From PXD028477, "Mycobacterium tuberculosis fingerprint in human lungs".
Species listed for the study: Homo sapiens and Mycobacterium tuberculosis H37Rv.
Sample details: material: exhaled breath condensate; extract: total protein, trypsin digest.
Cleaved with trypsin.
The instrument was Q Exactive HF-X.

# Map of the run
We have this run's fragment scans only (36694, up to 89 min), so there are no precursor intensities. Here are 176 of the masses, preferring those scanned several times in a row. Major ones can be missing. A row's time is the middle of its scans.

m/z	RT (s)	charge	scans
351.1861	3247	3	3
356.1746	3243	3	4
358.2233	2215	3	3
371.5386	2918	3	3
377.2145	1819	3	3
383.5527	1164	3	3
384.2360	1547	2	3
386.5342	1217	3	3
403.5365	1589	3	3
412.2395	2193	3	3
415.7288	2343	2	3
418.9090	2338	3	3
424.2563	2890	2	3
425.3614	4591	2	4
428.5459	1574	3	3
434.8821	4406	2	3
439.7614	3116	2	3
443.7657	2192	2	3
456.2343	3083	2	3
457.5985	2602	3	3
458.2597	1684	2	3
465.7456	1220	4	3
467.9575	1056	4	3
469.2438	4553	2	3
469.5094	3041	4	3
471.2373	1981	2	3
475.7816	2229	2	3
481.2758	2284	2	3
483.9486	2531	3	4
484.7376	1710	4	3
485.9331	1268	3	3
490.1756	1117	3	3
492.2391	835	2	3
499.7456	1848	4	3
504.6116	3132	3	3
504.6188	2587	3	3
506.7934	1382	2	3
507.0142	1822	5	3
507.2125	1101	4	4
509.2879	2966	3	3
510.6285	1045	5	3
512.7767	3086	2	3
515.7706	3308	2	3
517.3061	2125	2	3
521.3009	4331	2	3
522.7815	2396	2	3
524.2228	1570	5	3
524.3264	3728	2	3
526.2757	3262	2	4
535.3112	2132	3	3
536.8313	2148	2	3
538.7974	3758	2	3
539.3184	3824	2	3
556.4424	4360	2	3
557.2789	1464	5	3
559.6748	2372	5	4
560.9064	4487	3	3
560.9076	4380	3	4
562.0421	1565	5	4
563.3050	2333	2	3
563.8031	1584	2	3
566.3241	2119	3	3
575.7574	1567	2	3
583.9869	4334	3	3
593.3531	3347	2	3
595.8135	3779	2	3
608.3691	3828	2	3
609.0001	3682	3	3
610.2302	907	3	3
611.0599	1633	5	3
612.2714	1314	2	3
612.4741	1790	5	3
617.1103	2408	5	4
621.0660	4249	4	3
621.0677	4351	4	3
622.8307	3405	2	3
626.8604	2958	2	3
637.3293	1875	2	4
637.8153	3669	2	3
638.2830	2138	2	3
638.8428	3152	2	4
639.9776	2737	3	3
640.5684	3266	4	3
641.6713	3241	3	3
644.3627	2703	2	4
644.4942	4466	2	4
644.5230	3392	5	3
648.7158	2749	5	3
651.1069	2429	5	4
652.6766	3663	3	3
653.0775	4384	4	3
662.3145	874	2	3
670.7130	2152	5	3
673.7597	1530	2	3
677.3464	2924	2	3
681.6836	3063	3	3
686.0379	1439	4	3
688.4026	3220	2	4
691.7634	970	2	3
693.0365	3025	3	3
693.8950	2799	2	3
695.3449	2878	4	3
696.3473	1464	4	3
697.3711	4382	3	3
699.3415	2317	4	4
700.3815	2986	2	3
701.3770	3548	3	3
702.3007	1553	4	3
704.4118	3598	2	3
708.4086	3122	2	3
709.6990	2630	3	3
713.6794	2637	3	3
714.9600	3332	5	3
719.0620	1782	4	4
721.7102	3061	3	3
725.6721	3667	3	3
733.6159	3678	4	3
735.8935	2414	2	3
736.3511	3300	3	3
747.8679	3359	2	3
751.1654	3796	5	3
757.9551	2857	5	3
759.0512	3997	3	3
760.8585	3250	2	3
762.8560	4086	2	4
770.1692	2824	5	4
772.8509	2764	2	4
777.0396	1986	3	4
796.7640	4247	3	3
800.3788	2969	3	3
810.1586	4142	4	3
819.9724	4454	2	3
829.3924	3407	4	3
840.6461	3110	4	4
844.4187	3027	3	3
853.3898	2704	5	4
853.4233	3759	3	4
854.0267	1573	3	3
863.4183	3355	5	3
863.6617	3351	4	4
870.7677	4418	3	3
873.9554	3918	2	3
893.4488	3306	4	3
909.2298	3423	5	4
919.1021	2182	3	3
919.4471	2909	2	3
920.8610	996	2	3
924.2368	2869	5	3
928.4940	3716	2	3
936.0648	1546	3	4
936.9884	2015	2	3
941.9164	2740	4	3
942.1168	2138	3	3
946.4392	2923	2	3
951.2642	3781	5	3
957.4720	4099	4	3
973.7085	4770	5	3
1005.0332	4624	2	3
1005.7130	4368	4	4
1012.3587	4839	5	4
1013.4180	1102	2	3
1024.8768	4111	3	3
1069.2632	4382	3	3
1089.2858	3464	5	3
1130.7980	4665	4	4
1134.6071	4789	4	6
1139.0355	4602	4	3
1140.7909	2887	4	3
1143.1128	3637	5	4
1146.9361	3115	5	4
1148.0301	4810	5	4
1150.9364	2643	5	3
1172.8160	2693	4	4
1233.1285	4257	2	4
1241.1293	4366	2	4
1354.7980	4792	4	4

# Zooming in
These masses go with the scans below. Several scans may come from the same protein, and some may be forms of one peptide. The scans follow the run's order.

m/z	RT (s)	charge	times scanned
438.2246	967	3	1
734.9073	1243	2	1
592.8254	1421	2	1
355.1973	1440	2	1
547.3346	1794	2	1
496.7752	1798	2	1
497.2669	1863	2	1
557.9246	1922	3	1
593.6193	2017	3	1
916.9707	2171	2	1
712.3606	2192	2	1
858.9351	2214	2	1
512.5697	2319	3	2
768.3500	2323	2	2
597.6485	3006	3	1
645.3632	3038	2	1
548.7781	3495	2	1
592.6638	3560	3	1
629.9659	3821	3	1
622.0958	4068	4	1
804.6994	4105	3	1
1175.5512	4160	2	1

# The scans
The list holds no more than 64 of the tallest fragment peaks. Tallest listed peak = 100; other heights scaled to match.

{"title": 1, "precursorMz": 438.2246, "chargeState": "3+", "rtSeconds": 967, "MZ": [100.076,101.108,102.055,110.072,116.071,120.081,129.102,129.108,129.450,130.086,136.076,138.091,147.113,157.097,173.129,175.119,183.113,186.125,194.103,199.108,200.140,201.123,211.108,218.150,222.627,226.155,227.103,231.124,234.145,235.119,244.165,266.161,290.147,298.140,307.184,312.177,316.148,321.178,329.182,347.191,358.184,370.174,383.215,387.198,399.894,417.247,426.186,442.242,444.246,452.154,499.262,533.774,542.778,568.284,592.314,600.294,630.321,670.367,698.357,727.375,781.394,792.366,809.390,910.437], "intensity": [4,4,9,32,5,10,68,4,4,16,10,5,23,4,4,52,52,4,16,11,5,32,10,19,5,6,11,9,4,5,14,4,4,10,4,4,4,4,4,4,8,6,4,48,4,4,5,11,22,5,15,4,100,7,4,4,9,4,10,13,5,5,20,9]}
Fragment assignments: 542.778 (y10 2+); 129.102 (int. GV-CO); 175.119 (y1); 387.198 (y3); 201.123 (a2); 809.390 (b8-H2O); 194.103 (y3 2+); 499.262 (y9 2+); 727.375 (y7); 442.242 (y8 2+); 211.108 (b2-H2O); 298.140 (b3-H2O); 630.321 (y6); 102.055 (a1); 358.184 (int. SNR); 568.284 (b5-H2O); 370.174 (y3-NH3); 533.774 (y10-H2O 2+); 290.147 (y2); 157.097 (int. GV); 592.314 (y11 2+); 316.148 (b3)
Sequence: EVSNRPSGVPDR (confident, 99%)
From: Immunoglobulin lambda variable 2-18 (IGLV2-18, A0A075B6J9)

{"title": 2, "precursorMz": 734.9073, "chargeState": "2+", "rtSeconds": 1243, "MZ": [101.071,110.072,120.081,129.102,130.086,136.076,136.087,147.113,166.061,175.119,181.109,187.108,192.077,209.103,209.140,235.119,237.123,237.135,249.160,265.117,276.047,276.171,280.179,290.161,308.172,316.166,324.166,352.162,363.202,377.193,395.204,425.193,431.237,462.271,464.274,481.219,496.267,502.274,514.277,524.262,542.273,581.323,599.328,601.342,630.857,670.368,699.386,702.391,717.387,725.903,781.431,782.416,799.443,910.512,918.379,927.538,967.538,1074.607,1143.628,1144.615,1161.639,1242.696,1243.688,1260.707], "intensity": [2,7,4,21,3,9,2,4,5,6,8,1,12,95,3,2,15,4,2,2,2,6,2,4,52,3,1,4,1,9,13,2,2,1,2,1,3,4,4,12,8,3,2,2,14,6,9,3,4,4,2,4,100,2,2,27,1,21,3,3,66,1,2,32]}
Fragment assignments: 799.443 (y7); 209.103 (b2); 1161.639 (y10); 308.172 (b3); 1260.707 (y11); 927.538 (y8); 1074.607 (y9); 630.857 (y11 2+); 395.204 (b4); 524.262 (b5-H2O); 377.193 (b4-H2O); 699.386 (y12 2+); 181.109 (a2); 542.273 (b5); 110.072 (H immonium); 670.368 (b6); 175.119 (y1); 276.171 (int. FK); 502.274 (y4); 514.277 (a5); 120.081 (F immonium); 290.161 (b3-H2O); 237.135 (int. HV); 725.903 (prec-H2O 2+); 782.416 (y7-NH3); 209.140 (int. HV-CO); 1144.615 (y10-NH3); 1143.628 (y10-H2O); 702.391 (y6); 581.323 (y10 2+); 464.274 (y8 2+); 601.342 (y5); 1243.688 (y11-NH3); 101.071 (Q immonium); 431.237 (y3); 910.512 (y8-NH3); 781.431 (y7-H2O); 280.179 (a3); 187.108 (int. VS); 462.271 (int. VSFK); 363.202 (int. SFK); 324.166 (int. HVS); 967.538 (b9); 1242.696 (y11-H2O)
Sequence: AHVSFKPTVAQQR (confident, 99%)
From: Inter-alpha-trypsin inhibitor heavy chain H2 (ITIH2, P19823)

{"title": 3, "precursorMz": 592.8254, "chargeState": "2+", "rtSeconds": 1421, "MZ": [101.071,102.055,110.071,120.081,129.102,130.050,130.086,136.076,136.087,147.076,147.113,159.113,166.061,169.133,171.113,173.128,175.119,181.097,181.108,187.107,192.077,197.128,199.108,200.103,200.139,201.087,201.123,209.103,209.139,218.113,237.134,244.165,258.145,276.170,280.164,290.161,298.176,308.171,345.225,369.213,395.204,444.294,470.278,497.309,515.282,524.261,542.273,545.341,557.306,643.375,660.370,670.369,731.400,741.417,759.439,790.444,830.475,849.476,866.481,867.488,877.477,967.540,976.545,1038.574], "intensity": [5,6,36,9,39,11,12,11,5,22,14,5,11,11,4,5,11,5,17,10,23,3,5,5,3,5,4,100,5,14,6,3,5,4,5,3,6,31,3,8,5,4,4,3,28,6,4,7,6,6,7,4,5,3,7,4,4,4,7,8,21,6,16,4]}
Compared with scan 2, this peptide measures about 284.16 Da lighter. The peaks in common include that scan's b2, b3, b4, b5, b6 and b9. Moved by the same mass: scan 2's y3 to 147.076 (y1 here), y4 to 218.113 (y2 here), y7 to 515.282 (y5 here), y8 to 643.375 (y6 here), y9 to 790.444 (y7 here).
Fragment assignments: 209.103 (b2); 110.071 (H immonium); 308.171 (b3); 515.282 (y5); 147.076 (y1); 877.477 (y8); 181.108 (a2); 976.545 (y9); 218.113 (y2); 130.050 (y1-NH3); 187.107 (int. VS); 120.081 (F immonium); 369.213 (int. PTVA); 557.306 (y10 2+); 298.176 (int. PTV); 237.134 (int. HV); 524.261 (b5-H2O); 967.540 (b9); 643.375 (y6); 181.097 (int. PT-H2O); 159.113 (int. VS-CO); 209.139 (int. HV-CO); 101.071 (Q immonium); 395.204 (b4); 280.164 (int. PTV-H2O); 199.108 (int. PT); 173.128 (int. TV-CO); 201.087 (y2-NH3); 200.103 (y2-H2O); 790.444 (y7); 542.273 (b5); 276.170 (int. FK); 670.369 (b6); 201.123 (int. TV); 171.113 (int. VA); 1038.574 (b10); 290.161 (b3-H2O)
Sequence: AHVSFKPTVAQ (confident, 99%)
From: Inter-alpha-trypsin inhibitor heavy chain H2 (ITIH2, P19823)

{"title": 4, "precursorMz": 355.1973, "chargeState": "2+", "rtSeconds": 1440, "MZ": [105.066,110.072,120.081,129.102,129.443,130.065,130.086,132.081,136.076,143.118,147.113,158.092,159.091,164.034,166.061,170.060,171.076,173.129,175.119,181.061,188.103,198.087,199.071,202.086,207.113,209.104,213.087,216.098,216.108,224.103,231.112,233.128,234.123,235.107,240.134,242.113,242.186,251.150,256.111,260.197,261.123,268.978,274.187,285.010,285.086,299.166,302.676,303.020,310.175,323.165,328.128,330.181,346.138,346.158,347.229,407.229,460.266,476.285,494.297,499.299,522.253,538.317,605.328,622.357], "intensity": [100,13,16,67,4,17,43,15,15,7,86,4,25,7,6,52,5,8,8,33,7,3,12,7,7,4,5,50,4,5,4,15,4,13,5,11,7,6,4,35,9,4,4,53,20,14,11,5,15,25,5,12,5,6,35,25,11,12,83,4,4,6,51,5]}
Fragment assignments: no assignments
Sequence: none found

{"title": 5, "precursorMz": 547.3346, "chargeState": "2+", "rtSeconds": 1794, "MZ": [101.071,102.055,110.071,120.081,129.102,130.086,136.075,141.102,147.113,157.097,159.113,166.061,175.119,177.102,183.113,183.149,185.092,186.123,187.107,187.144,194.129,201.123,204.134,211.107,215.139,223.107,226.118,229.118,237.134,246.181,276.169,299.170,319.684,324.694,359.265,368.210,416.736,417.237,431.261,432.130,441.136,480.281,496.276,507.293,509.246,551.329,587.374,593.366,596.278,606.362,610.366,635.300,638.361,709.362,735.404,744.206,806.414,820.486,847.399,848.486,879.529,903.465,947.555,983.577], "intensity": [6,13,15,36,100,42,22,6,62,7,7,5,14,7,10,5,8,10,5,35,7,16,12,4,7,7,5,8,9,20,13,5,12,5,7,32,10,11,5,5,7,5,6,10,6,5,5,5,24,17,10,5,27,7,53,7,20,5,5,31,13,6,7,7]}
Fragment assignments: 129.102 (y1-H2O); 147.113 (y1); 735.404 (b7); 130.086 (y1-NH3); 848.486 (b8); 246.181 (y2); 606.362 (b6); 102.055 (E immonium); 947.555 (b9); 359.265 (y3)
Sequence: KVPPSPELVK (possible, 50%)
From: Symplekin (SYMPK, Q92797), if the peptide is right

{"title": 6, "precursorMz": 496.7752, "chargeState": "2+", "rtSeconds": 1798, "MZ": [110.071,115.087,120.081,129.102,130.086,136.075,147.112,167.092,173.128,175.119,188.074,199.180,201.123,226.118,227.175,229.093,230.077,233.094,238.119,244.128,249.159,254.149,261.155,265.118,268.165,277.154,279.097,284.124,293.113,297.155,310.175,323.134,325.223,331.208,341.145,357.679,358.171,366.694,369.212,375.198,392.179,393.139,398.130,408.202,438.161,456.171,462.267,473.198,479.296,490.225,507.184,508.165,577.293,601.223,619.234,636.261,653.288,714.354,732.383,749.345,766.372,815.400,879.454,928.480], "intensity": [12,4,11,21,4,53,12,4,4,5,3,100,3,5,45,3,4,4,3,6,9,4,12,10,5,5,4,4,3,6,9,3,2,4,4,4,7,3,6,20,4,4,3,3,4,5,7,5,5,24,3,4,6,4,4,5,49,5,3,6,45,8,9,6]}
Fragment assignments: 199.180 (a2); 136.075 (Y immonium); 653.288 (y5); 766.372 (y6); 227.175 (b2); 490.225 (y4); 129.102 (y1-H2O); 375.198 (y3); 261.155 (y2); 147.112 (y1); 249.159 (int. IY-CO); 879.454 (y7); 358.171 (y3-NH3); 749.345 (y6-NH3); 244.128 (y2-NH3); 473.198 (y4-NH3); 277.154 (int. IY); 636.261 (y5-NH3); 130.086 (y1-NH3); 279.097 (int. YD); 392.179 (int. IYD); 230.077 (int. DN); 393.139 (int. YDN); 229.093 (int. NN); 507.184 (int. YDNN)
Sequence: LLIYDNNK (confident, 99%)
From: Immunoglobulin lambda variable 1-51 (IGLV1-51, P01701)

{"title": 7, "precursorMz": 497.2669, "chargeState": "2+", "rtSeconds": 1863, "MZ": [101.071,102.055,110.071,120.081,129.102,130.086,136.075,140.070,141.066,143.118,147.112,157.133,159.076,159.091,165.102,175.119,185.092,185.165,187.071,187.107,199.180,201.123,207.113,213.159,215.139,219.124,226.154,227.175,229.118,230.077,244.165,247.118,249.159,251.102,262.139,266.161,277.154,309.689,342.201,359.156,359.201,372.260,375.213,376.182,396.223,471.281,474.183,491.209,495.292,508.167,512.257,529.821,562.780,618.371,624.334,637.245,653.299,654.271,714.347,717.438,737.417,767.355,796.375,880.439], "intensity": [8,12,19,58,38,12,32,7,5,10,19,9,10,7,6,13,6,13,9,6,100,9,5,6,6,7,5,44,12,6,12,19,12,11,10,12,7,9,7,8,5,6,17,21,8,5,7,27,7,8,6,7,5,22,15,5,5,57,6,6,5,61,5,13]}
Against scan 6, this peptide measures about 0.98 Da heavier. Shared peaks include scan 6's b2 and y1. Moved by the same mass: that scan's y2 to 262.139, y3 to 376.182, y4 to 491.209, y5 to 654.271, y6 to 767.355.
Fragment assignments: 199.180 (a2); 767.355 (y6); 654.271 (y5); 227.175 (b2); 129.102 (y1-H2O); 136.075 (Y immonium); 491.209 (y4); 376.182 (y3); 147.112 (y1); 880.439 (y7); 249.159 (int. IY-CO); 130.086 (y1-NH3); 262.139 (y2); 508.167 (int. YDNN(+0.98)); 359.156 (y3-NH3); 474.183 (y4-NH3); 277.154 (int. IY); 230.077 (int. DN); 637.245 (y5-NH3)
Sequence: LLIYDNN(+0.98)K (confident, 98%)
From: Immunoglobulin lambda variable 1-51 (IGLV1-51, P01701)

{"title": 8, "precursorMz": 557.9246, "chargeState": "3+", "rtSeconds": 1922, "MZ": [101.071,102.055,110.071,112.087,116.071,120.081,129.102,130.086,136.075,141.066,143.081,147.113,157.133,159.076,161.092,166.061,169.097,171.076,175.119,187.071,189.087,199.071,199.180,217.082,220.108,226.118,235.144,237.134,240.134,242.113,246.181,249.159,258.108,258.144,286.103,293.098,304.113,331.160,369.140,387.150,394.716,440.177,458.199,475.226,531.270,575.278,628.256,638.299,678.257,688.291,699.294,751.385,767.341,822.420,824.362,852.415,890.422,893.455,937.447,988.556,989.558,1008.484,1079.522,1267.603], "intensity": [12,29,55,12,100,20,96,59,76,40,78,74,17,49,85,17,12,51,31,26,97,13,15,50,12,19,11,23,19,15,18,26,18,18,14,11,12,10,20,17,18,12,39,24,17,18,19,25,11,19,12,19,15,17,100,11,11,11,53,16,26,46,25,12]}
Fragment assignments: 824.362 (y5); 189.087 (b2); 129.102 (y1-H2O); 161.092 (a2); 147.113 (y1); 130.086 (y1-NH3); 937.447 (y6); 171.076 (b2-H2O); 1008.484 (y7); 102.055 (E immonium); 1079.522 (y8); 246.181 (y2); 258.108 (b3-H2O); 387.150 (b4-H2O); 767.341 (y4); 286.103 (int. SES-H2O); 304.113 (int. SES); 1267.603 (y10); 678.257 (int. GC(+305.07)LV); 331.160 (int. STAA)
Sequence: STSESTAALGC(+305.07)LVK (probable, 85%)
From: Immunoglobulin heavy constant gamma 2 (IGHG2, P01859) (or a close relative)

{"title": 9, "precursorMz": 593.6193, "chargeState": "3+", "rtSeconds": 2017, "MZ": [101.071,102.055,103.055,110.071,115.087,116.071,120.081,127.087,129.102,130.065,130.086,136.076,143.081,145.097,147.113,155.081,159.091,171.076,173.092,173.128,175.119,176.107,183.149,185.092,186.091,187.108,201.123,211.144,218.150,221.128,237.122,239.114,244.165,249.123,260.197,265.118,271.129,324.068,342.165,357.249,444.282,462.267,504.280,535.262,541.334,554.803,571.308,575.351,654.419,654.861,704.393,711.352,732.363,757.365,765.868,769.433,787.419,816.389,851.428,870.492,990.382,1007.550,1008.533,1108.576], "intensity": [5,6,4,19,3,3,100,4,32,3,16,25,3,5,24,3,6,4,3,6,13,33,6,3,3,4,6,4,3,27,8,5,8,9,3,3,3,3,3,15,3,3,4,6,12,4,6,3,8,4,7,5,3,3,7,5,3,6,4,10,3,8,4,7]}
Fragment assignments: 120.081 (F immonium); 129.102 (y1-H2O); 221.128 (a2); 147.113 (y1); 110.071 (H immonium); 130.086 (y1-NH3); 357.249 (y3); 541.334 (y5); 870.492 (y8); 249.123 (b2); 1007.550 (y9); 654.419 (y6); 765.868 (y13 2+); 183.149 (int. LP-CO); 201.123 (int. TV); 173.128 (int. TV-CO); 816.389 (y14 2+); 239.114 (int. TH); 211.144 (int. LP); 554.803 (y10 2+); 654.861 (y12 2+); 504.280 (y9 2+); 260.197 (y2); 185.092 (int. PS); 444.282 (y4); 324.068 (int. TC(+119.00))
Sequence: FTC(+119.00)TVTHTDLPSPLK (probable, 90%)
From: Immunoglobulin heavy constant mu (IGHM, P01871) (or a close relative)

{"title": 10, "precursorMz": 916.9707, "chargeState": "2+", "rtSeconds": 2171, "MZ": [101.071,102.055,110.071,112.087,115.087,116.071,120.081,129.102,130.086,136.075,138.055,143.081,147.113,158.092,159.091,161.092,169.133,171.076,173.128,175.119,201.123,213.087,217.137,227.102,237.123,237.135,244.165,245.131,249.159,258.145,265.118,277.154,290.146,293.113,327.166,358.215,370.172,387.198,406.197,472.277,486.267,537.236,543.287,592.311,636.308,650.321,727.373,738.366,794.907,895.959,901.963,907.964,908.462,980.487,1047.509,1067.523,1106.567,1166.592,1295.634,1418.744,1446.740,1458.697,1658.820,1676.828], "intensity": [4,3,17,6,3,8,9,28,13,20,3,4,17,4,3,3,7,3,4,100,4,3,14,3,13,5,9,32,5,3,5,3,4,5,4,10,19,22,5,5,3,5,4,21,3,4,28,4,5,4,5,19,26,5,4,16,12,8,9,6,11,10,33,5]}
Against scan 1, the neutral mass is about 520.27 Da heavier. Shared peaks include that scan's y1, y2, y3, y7 and y11 2+.
Fragment assignments: 175.119 (y1); 1658.820 (b15); 245.131 (b2); 727.373 (y7); 908.462 (prec-NH3 2+); 387.198 (y3); 592.311 (y11 2+); 136.075 (Y immonium); 907.964 (prec-H2O 2+); 370.172 (y3-NH3); 1067.523 (y10-NH3); 217.137 (a2); 1106.567 (b9); 1446.740 (b13); 358.215 (b3); 1458.697 (y13-NH3); 1295.634 (y12-NH3); 1166.592 (y11-NH3); 112.087 (R-NH3 immonium); 1418.744 (a13); 794.907 (y14 2+); 249.159 (int. IY-CO); 406.197 (int. IYE); 980.487 (y9-NH3); 265.118 (int. YE-CO); 537.236 (int. MIYE); 293.113 (int. YE); 290.146 (y2); 543.287 (y5); 158.092 (y1-NH3); 650.321 (b5); 738.366 (y13 2+); 277.154 (int. IY); 102.055 (E immonium); 213.087 (int. PD); 486.267 (y4)
Sequence: LMIYEVSNRPSGVPDR (confident, 99%)
From: Immunoglobulin lambda variable 2-18 (IGLV2-18, A0A075B6J9)

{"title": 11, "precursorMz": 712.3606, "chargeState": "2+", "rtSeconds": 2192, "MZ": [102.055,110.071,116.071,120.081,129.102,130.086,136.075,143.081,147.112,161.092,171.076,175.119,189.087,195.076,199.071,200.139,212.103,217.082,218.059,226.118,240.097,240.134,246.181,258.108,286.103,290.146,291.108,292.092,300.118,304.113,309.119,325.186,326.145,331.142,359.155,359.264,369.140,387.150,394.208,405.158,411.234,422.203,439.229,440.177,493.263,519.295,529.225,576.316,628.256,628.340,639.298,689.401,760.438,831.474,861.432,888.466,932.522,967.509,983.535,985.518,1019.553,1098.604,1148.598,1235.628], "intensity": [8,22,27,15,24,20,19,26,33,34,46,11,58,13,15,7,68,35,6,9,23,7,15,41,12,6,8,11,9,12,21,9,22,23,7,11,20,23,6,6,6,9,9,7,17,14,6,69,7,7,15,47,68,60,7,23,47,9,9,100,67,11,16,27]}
Relative to scan 8, the neutral mass is about 248.05 Da lighter. Recurring here: scan 8's b2, y1 and y2. Moved by the same mass: that scan's y4 to 519.295, y5 to 576.316, y6 to 689.401, y7 to 760.438, y8 to 831.474.
Fragment assignments: 576.316 (y5); 760.438 (y7); 1019.553 (y10); 831.474 (y8); 189.087 (b2); 932.522 (y9); 689.401 (y6); 171.076 (b2-H2O); 258.108 (b3-H2O); 217.082 (int. SE); 161.092 (a2); 147.112 (y1); 1235.628 (y12); 143.081 (int. AA); 129.102 (y1-H2O); 331.142 (int. LGC(+57.02)); 387.150 (b4-H2O); 130.086 (y1-NH3); 1148.598 (y11); 199.071 (int. SE-H2O); 246.181 (y2); 519.295 (y4); 304.113 (int. SES); 286.103 (int. SES-H2O); 359.264 (y3); 102.055 (E immonium); 218.059 (int. GC(+57.02)); 405.158 (b4)
Sequence: STSESTAALGC(+57.02)LVK (confident, 99%)
From: Immunoglobulin heavy constant gamma 2 (IGHG2, P01859) (or a close relative)
Likely interfering peptide: NPNLPPETVDSLK [z=2] - 212.103 (b2); 326.145 (b3); 439.229 (b4); 888.466 (y8); 985.518 (y9); 1098.604 (y10)

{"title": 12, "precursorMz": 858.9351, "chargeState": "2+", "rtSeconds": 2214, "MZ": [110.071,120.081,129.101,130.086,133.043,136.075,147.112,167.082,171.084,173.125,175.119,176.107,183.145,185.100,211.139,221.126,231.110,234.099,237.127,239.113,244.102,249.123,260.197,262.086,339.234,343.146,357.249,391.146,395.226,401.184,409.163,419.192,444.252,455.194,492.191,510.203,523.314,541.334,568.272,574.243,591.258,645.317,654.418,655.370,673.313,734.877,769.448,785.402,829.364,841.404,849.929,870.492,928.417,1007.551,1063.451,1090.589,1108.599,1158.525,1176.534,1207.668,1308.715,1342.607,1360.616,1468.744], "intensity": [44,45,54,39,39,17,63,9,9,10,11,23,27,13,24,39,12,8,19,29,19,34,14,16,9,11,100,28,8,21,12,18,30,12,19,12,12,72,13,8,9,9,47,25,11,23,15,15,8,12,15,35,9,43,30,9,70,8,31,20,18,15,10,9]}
Compared with scan 9, this peptide measures about 61.98 Da lighter. Shared peaks include that scan's b2, y1, y2, y3, y5, y6, y8 and y9. Shifted by that mass, divided by the ion's charge: that scan's y13 2+ to 734.877, y14 2+ to 785.402.
Fragment assignments: 357.249 (y3); 541.334 (y5); 1108.599 (y10); 147.112 (y1); 129.101 (y1-H2O); 654.418 (y6); 120.081 (F immonium); 110.071 (H immonium); 1007.551 (y9); 130.086 (y1-NH3); 221.126 (a2); 133.043 (C(cam) immonium); 870.492 (y8); 249.123 (b2); 1176.534 (b10); 1063.451 (b9); 239.113 (int. TH); 391.146 (b3-H2O); 734.877 (y13 2+); 1207.668 (y11); 492.191 (b4-H2O); 1308.715 (y12); 262.086 (int. TC(+57.02)); 785.402 (y14 2+); 849.929 (prec-H2O 2+); 1342.607 (b12-H2O); 769.448 (y7); 260.197 (y2); 231.110 (b2-H2O); 510.203 (b4); 1360.616 (b12); 1468.744 (y13); 591.258 (b5-H2O); 1090.589 (y10-H2O); 1158.525 (b10-H2O); 395.226 (int. LPSP); 829.364 (b7-H2O)
Sequence: FTC(+57.02)TVTHTDLPSPLK (confident, 99%)
From: Immunoglobulin heavy constant mu (IGHM, P01871) (or a close relative)

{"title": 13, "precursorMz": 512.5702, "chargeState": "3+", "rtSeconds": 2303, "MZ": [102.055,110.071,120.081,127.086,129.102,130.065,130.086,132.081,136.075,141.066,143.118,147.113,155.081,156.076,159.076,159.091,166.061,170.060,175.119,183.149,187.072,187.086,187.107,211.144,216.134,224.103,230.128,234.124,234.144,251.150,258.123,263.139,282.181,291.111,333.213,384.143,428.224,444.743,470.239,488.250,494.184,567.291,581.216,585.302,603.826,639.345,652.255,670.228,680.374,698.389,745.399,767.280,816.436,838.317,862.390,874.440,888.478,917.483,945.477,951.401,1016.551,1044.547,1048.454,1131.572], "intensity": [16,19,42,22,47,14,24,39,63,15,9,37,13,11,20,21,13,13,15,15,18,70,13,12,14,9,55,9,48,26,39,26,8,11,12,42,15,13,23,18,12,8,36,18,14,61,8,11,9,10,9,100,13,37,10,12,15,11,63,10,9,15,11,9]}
Fragment assignments: 767.280 (y4); 120.081 (F immonium); 384.143 (y4 2+); 838.317 (y5); 470.239 (b5-H2O); 127.086 (a2); 585.302 (b6); 488.250 (b5); 175.119 (y1); 155.081 (b2); 1048.454 (y7); 670.228 (y3); 698.389 (b7); 951.401 (y6); 224.103 (b3-H2O); 680.374 (b7-H2O); 282.181 (int. PLA); 567.291 (b6-H2O)
Sequence: GPSVFPLAPC(+305.07)SR (probable, 90%)
From: Immunoglobulin heavy constant gamma 2 (IGHG2, P01859) (or a close relative)

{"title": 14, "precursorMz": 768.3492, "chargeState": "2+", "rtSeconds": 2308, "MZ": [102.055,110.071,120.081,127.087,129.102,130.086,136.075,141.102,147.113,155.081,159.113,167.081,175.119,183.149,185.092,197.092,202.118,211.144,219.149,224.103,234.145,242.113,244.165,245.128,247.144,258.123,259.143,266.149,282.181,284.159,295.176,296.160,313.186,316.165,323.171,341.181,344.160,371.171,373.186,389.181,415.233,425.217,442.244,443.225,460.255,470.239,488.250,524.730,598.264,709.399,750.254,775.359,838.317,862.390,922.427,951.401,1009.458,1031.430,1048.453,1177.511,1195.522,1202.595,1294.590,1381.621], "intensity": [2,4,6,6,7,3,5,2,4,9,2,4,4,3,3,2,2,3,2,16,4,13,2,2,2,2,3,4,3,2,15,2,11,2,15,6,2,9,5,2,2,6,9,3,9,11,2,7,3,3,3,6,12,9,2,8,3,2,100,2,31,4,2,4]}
Same neutral mass as scan 13, at another charge and at about the same time. The peaks in common include scan 13's b2, b5, y1, y5, y6 and y7.
Fragment assignments: 1048.453 (y7); 1195.522 (y8); 224.103 (b3-H2O); 323.171 (b4-H2O); 242.113 (b3); 838.317 (y5); 470.239 (b5-H2O); 313.186 (a4); 460.255 (a5); 155.081 (b2); 951.401 (y6); 524.730 (y7 2+); 127.087 (a2); 120.081 (F immonium); 341.181 (b4); 266.149 (int. PSV-H2O); 167.081 (int. PS-H2O); 175.119 (y1); 1381.621 (y10); 185.092 (int. PS); 211.144 (int. PL); 282.181 (int. PLA); 183.149 (int. PL-CO); 750.254 (y4-NH3); 598.264 (y8 2+); 1294.590 (y9); 1031.430 (y7-NH3); 488.250 (b5); 1177.511 (y8-H2O); 245.128 (int. FP); 247.144 (int. VF); 219.149 (int. VF-CO); 284.159 (int. PSV)
Sequence: GPSVFPLAPC(+305.07)SR (probable, 85%)
From: Immunoglobulin heavy constant gamma 2 (IGHG2, P01859) (or a close relative)

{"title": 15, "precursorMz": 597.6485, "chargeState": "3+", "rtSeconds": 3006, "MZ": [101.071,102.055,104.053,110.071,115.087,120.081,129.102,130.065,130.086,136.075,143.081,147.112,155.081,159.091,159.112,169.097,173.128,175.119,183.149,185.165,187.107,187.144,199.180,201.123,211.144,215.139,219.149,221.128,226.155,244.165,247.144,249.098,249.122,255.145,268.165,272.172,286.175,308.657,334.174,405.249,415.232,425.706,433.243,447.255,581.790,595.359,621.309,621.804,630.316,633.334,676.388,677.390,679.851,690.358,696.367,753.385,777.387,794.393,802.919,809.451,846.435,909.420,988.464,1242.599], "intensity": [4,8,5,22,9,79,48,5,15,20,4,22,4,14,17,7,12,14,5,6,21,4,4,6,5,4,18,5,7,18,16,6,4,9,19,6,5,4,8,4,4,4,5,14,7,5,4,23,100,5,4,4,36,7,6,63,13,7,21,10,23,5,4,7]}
Fragment assignments: 630.316 (y11 2+); 120.081 (F immonium); 753.385 (y13 2+); 679.851 (y12 2+); 846.435 (y15 2+); 621.804 (y11-NH3 2+); 187.107 (b2); 802.919 (y14 2+); 268.165 (b3-H2O); 219.149 (int. VF-CO); 159.112 (a2); 247.144 (int. VF); 175.119 (y1); 255.145 (y2-NH3); 334.174 (int. SVF); 794.393 (y7); 169.097 (b2-H2O); 581.790 (y10 2+); 1242.599 (y11-NH3); 272.172 (y2); 433.243 (b4); 286.175 (b3); 909.420 (y8); 621.309 (y11-H2O 2+); 415.232 (b4-H2O); 405.249 (a4)
Sequence: VSVFVPPRDGFFGNPR (confident, 99%)
From: Immunoglobulin heavy constant mu (IGHM, P01871) (or a close relative)

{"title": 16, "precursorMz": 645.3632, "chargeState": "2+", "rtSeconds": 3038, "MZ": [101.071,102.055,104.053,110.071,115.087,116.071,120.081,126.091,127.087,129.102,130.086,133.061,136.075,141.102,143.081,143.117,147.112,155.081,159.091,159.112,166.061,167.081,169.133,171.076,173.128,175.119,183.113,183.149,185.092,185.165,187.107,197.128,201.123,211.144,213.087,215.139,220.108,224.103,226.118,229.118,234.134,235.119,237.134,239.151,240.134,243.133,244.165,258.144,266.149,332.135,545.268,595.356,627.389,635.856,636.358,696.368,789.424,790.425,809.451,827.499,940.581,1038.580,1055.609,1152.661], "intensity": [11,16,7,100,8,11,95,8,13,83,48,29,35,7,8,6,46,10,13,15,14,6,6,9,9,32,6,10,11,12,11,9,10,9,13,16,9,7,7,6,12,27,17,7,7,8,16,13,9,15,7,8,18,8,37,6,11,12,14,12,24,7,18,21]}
Fragment assignments: 110.071 (H immonium); 636.358 (prec-H2O 2+); 175.119 (y1); 235.119 (b2); 940.581 (y8); 1152.661 (y10); 627.389 (y5); 1055.609 (y9); 102.055 (E immonium); 332.135 (b3-H2O); 827.499 (y7); 1038.580 (y9-NH3)
Sequence: HPDLSIPELLR (confident, 99%)
From: Afamin (AFM, P43652)

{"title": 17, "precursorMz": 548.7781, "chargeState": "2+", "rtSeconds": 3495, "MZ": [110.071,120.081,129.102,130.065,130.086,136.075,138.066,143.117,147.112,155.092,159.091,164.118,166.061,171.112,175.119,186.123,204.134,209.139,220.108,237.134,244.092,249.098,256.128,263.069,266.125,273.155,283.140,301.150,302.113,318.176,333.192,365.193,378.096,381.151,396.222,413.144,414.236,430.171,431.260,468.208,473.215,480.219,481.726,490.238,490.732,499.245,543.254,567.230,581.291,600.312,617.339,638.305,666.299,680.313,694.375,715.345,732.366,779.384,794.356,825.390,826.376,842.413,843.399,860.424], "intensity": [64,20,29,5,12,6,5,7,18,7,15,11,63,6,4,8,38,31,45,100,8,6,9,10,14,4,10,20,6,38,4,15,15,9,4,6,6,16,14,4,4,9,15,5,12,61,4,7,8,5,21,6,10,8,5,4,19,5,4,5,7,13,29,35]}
Fragment assignments: 237.134 (b2); 110.071 (H immonium); 499.245 (y8 2+); 204.134 (y2); 318.176 (y3); 860.424 (y7); 209.139 (a2); 129.102 (y1-H2O); 843.399 (y7-NH3); 617.339 (y5); 301.150 (y3-NH3); 732.366 (y6); 147.112 (y1); 430.171 (int. QDW); 159.091 (W immonium); 365.193 (b3); 266.125 (int. HQ); 431.260 (y4); 842.413 (y7-H2O); 490.732 (y8-NH3 2+); 130.086 (y1-NH3); 666.299 (b5); 381.151 (int. HQD); 480.219 (b4); 244.092 (int. QD); 186.123 (y2-H2O); 567.230 (int. HQDW); 302.113 (int. DW); 638.305 (a5); 414.236 (y4-NH3); 779.384 (b6); 490.238 (y8-H2O 2+); 600.312 (y5-NH3); 715.345 (y6-NH3); 543.254 (int. QDWL)
Sequence: VHQDWLNGK (confident, 99%)
From: Immunoglobulin heavy constant gamma 2 (IGHG2, P01859)

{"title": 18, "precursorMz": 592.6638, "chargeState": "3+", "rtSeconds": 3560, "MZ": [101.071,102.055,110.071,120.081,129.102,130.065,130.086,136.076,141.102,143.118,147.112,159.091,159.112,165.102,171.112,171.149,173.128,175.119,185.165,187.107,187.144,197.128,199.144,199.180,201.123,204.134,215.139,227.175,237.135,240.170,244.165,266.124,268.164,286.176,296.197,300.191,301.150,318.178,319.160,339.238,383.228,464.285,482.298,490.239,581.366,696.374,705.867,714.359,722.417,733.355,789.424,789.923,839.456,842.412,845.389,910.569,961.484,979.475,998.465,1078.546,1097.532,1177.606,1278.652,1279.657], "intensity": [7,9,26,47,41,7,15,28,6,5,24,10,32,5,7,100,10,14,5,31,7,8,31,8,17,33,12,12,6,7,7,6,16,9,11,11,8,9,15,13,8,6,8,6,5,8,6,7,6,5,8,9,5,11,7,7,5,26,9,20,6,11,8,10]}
Relative to scan 17, the neutral mass is about 679.43 Da heavier. Shared peaks include scan 17's y1, y2 and y3.
Fragment assignments: 171.149 (a2); 129.102 (y1-H2O); 204.134 (y2); 187.107 (y2-NH3); 199.144 (b2); 979.475 (y8); 110.071 (H immonium); 147.112 (y1); 1078.546 (y9); 201.123 (int. TV); 268.164 (b3-H2O); 130.086 (y1-NH3); 215.139 (int. LT); 300.191 (int. SVL); 1177.606 (y10); 842.412 (y7); 159.091 (W immonium); 1279.657 (y11 isotope); 173.128 (int. TV-CO); 318.178 (y3); 789.923 (y14 2+ isotope); 286.176 (b3); 1278.652 (y11); 789.424 (y14 2+); 301.150 (y3-NH3); 696.374 (y12 2+); 197.128 (int. LT-H2O); 101.071 (Q immonium); 187.144 (int. LT-CO); 714.359 (y6); 237.135 (int. VH); 490.239 (y8 2+); 266.124 (int. HQ); 581.366 (b6-H2O)
Sequence: VVSVLTVVHQD(-18.01)WLNGK (probable, 85%)
From: Immunoglobulin heavy constant gamma 2 (IGHG2, P01859)

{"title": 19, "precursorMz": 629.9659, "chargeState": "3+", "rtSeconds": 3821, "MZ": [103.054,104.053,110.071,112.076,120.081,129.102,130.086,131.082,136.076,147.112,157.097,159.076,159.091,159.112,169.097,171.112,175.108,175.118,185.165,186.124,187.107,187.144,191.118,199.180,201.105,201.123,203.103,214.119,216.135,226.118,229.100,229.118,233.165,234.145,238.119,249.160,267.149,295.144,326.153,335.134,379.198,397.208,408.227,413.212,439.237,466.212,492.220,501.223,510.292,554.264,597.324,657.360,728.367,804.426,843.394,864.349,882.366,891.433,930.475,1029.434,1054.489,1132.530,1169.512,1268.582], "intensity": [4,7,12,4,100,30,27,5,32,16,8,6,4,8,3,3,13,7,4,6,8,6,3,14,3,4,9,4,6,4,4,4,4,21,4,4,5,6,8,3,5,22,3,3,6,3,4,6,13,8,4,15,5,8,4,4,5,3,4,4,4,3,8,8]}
Fragment assignments: 120.081 (F immonium); 136.076 (Y immonium); 129.102 (y1-H2O); 130.086 (y1-NH3); 397.208 (b4); 234.145 (y2); 147.112 (y1); 657.360 (y5); 510.292 (y4); 175.108 (a2); 203.103 (b2); 326.153 (int. PPM); 554.264 (int. PPMLD); 804.426 (y6); 104.053 (M immonium); 439.237 (int. PPML); 216.135 (y2-H2O); 295.144 (int. FF); 267.149 (int. FF-CO); 379.198 (b4-H2O); 843.394 (b8); 201.123 (int. LD-CO); 229.100 (int. PM); 229.118 (int. LD); 930.475 (y8); 201.105 (int. PM-CO); 408.227 (int. FFL); 1132.530 (y10)
Sequence: TTPPMLDSDGS(-18.01)FFLYSK (unlikely, 30%) / TTPPMLDSD(-18.01)GSFFLYSK (unlikely, 20%) / TTPPMLDS(-18.01)DGSFFLYSK (unlikely, 20%) / TTPPMLD(-18.01)SDGSFFLYSK (unlikely, 15%)
Too few site-determining ions to place the modification firmly.
From: Immunoglobulin heavy constant gamma 2 (IGHG2, P01859) (or a close relative)

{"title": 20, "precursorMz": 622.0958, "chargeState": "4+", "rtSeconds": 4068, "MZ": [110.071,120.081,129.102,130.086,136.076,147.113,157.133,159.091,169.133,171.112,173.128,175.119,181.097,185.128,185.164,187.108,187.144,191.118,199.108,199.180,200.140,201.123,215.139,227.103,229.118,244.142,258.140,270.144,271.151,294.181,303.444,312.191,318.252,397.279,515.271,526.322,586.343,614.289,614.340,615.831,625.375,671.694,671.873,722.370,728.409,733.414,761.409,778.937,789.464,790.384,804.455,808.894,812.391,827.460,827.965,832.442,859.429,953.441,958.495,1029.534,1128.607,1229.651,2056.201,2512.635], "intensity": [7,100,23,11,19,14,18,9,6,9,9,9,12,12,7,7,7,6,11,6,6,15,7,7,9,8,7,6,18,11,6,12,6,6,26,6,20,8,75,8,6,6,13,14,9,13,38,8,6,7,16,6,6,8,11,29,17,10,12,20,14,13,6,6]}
Fragment assignments: 120.081 (F immonium); 614.340 (b5); 761.409 (b6); 832.442 (b7); 515.271 (b4); 129.102 (y1-H2O); 1029.534 (y9); 586.343 (a5); 271.151 (b2); 859.429 (y7); 804.455 (a7); 201.123 (y2-NH3); 722.370 (y6); 147.113 (y1); 1128.607 (y10); 733.414 (a6); 1229.651 (y11); 671.873 (y12 2+); 312.191 (int. PTL); 181.097 (int. PT-H2O); 958.495 (y8); 130.086 (y1-NH3); 294.181 (int. PTL-H2O); 827.965 (y15 2+ isotope); 199.108 (int. PT); 728.409 (y13 2+); 171.112 (int. VA); 229.118 (int. EV); 778.937 (y14 2+); 827.460 (y15 2+); 258.140 (b4 2+); 187.144 (int. TL-CO); 215.139 (int. TL); 110.071 (H immonium); 200.140 (y2-H2O); 270.144 (int. APT); 526.322 (int. PTLLT)
Sequence: RNPFVFAPTLLTVAVHFEEVAK (confident, 99%)
From: Afamin (AFM, P43652)

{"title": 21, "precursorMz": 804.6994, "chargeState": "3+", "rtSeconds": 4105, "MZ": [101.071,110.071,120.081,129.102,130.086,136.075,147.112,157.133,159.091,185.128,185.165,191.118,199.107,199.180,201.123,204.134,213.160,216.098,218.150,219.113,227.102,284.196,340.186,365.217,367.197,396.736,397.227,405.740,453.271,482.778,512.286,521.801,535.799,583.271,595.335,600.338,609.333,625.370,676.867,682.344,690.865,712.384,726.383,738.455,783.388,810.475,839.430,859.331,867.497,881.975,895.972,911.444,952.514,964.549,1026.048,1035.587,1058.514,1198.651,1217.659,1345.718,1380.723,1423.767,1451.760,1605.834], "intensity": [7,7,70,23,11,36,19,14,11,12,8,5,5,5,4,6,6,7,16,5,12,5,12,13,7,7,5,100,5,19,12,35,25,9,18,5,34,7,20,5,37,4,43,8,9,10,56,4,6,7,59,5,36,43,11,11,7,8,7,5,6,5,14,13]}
Fragment assignments: 120.081 (F immonium); 136.075 (Y immonium); 129.102 (y1-H2O); 147.112 (y1); 227.102 (b2); 130.086 (y1-NH3); 783.388 (y7); 583.271 (y5); 101.071 (Q immonium); 1058.514 (y9); 367.197 (y3); 204.134 (y2); 199.107 (a2); 911.444 (y8); 682.344 (y6); 859.331 (b7-H2O)
Sequence: EPC(+119.00)VESLVSQYFQTVTDYGK (unlikely, 35%)
From: Apolipoprotein A-II (APOA2, P02652), if the peptide is right

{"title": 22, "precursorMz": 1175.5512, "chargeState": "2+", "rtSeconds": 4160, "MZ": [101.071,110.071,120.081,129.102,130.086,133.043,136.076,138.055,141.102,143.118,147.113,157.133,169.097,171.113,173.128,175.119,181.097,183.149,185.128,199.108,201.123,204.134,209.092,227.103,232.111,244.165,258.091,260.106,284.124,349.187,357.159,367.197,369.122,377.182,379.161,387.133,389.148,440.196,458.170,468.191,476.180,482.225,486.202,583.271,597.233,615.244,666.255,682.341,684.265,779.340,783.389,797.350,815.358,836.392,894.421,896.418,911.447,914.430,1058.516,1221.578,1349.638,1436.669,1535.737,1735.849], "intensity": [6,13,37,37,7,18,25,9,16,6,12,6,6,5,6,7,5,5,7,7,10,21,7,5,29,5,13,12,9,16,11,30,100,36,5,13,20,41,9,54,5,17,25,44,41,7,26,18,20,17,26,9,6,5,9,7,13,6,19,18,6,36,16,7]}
Fragment assignments: 369.122 (b3-H2O); 468.191 (b4-H2O); 583.271 (y5); 597.233 (b5-H2O); 120.081 (F immonium); 129.102 (y1-H2O); 1436.669 (y12); 377.182 (int. FQT); 367.197 (y3); 232.111 (int. C(+57.02)V-CO); 783.389 (y7); 136.076 (Y immonium); 486.202 (b4); 204.134 (y2); 389.148 (int. C(+57.02)VE); 684.265 (b6-H2O); 1058.516 (y9); 682.341 (y6); 1221.578 (y10); 133.043 (C(cam) immonium); 482.225 (y4); 1535.737 (y13); 349.187 (y3-H2O); 258.091 (int. PC(+57.02)); 387.133 (b3); 911.447 (y8); 147.113 (y1); 260.106 (int. C(+57.02)V); 357.159 (int. PC(+57.02)V); 201.123 (int. SL); 894.421 (y8-NH3); 797.350 (b7-H2O); 1735.849 (y15); 199.108 (a2); 209.092 (b2-H2O); 896.418 (b8-H2O); 130.086 (y1-NH3); 615.244 (b5); 815.358 (b7); 1349.638 (y11); 173.128 (int. SL-CO); 101.071 (Q immonium); 914.430 (b8); 476.180 (int. C(+57.02)VES); 227.103 (b2); 379.161 (int. SQY)
Sequence: EPC(+57.02)VESLVSQYFQTVTDYGK (confident, 99%)
From: Apolipoprotein A-II (APOA2, P02652)

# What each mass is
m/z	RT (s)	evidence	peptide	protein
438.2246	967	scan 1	EVSNRPSGVPDR	IGLV2-18
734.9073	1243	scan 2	AHVSFKPTVAQQR	ITIH2
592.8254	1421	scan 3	AHVSFKPTVAQ	ITIH2
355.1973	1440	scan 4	unlabelled	-
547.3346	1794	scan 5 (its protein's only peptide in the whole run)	KVPPSPELVK (uncertain)	SYMPK, if the peptide is right (rests on one peptide)
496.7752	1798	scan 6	LLIYDNNK	IGLV1-51
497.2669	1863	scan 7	LLIYDNN(+0.98)K	IGLV1-51
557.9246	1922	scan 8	STSESTAALGC(+305.07)LVK	IGHG2 (or a close relative)
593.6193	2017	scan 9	FTC(+119.00)TVTHTDLPSPLK	IGHM (or a close relative)
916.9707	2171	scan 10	LMIYEVSNRPSGVPDR	IGLV2-18
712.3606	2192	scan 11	STSESTAALGC(+57.02)LVK	IGHG2 (or a close relative)
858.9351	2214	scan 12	FTC(+57.02)TVTHTDLPSPLK	IGHM (or a close relative)
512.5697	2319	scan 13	GPSVFPLAPC(+305.07)SR	IGHG2 (or a close relative)
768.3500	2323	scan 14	GPSVFPLAPC(+305.07)SR	IGHG2 (or a close relative)
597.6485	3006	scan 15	VSVFVPPRDGFFGNPR	IGHM (or a close relative)
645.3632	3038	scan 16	HPDLSIPELLR	AFM
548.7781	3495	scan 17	VHQDWLNGK	IGHG2
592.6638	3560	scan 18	VVSVLTVVHQD(-18.01)WLNGK	IGHG2
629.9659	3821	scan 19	TTPPMLDSDGS(-18.01)FFLYSK (site uncertain)	IGHG2 (or a close relative)
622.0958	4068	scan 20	RNPFVFAPTLLTVAVHFEEVAK	AFM
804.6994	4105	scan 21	EPC(+119.00)VESLVSQYFQTVTDYGK (only a guess)	APOA2, if the peptide is right
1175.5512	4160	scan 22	EPC(+57.02)VESLVSQYFQTVTDYGK	APOA2

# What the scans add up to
- Scans 1 and 10: 2 peptides of Immunoglobulin lambda variable 2-18 (IGLV2-18, A0A075B6J9). These scans cover residues 67-82 of its 118 residues.
- Scans 2 and 3: 2 peptides of Inter-alpha-trypsin inhibitor heavy chain H2 (ITIH2, P19823). These scans cover residues 247-259 of its 946 residues.
- Scans 8, 11, 13, 14, 17, 18 and 19: 5 peptides of Immunoglobulin heavy constant gamma 2 (IGHG2, P01859). These scans cover residues 5-30, 181-196 and 272-288 of its 395 residues. 3 of the peptides could also come from a close relative.
- Scans 9, 12 and 15: 2 peptides of Immunoglobulin heavy constant mu (IGHM, P01871). These scans cover residues 113-128 and 301-315 of its 474 residues. Each could also come from a close relative.
- Scans 16 and 20: 2 peptides of Afamin (AFM, P43652). These scans cover residues 169-190 and 362-372 of its 599 residues.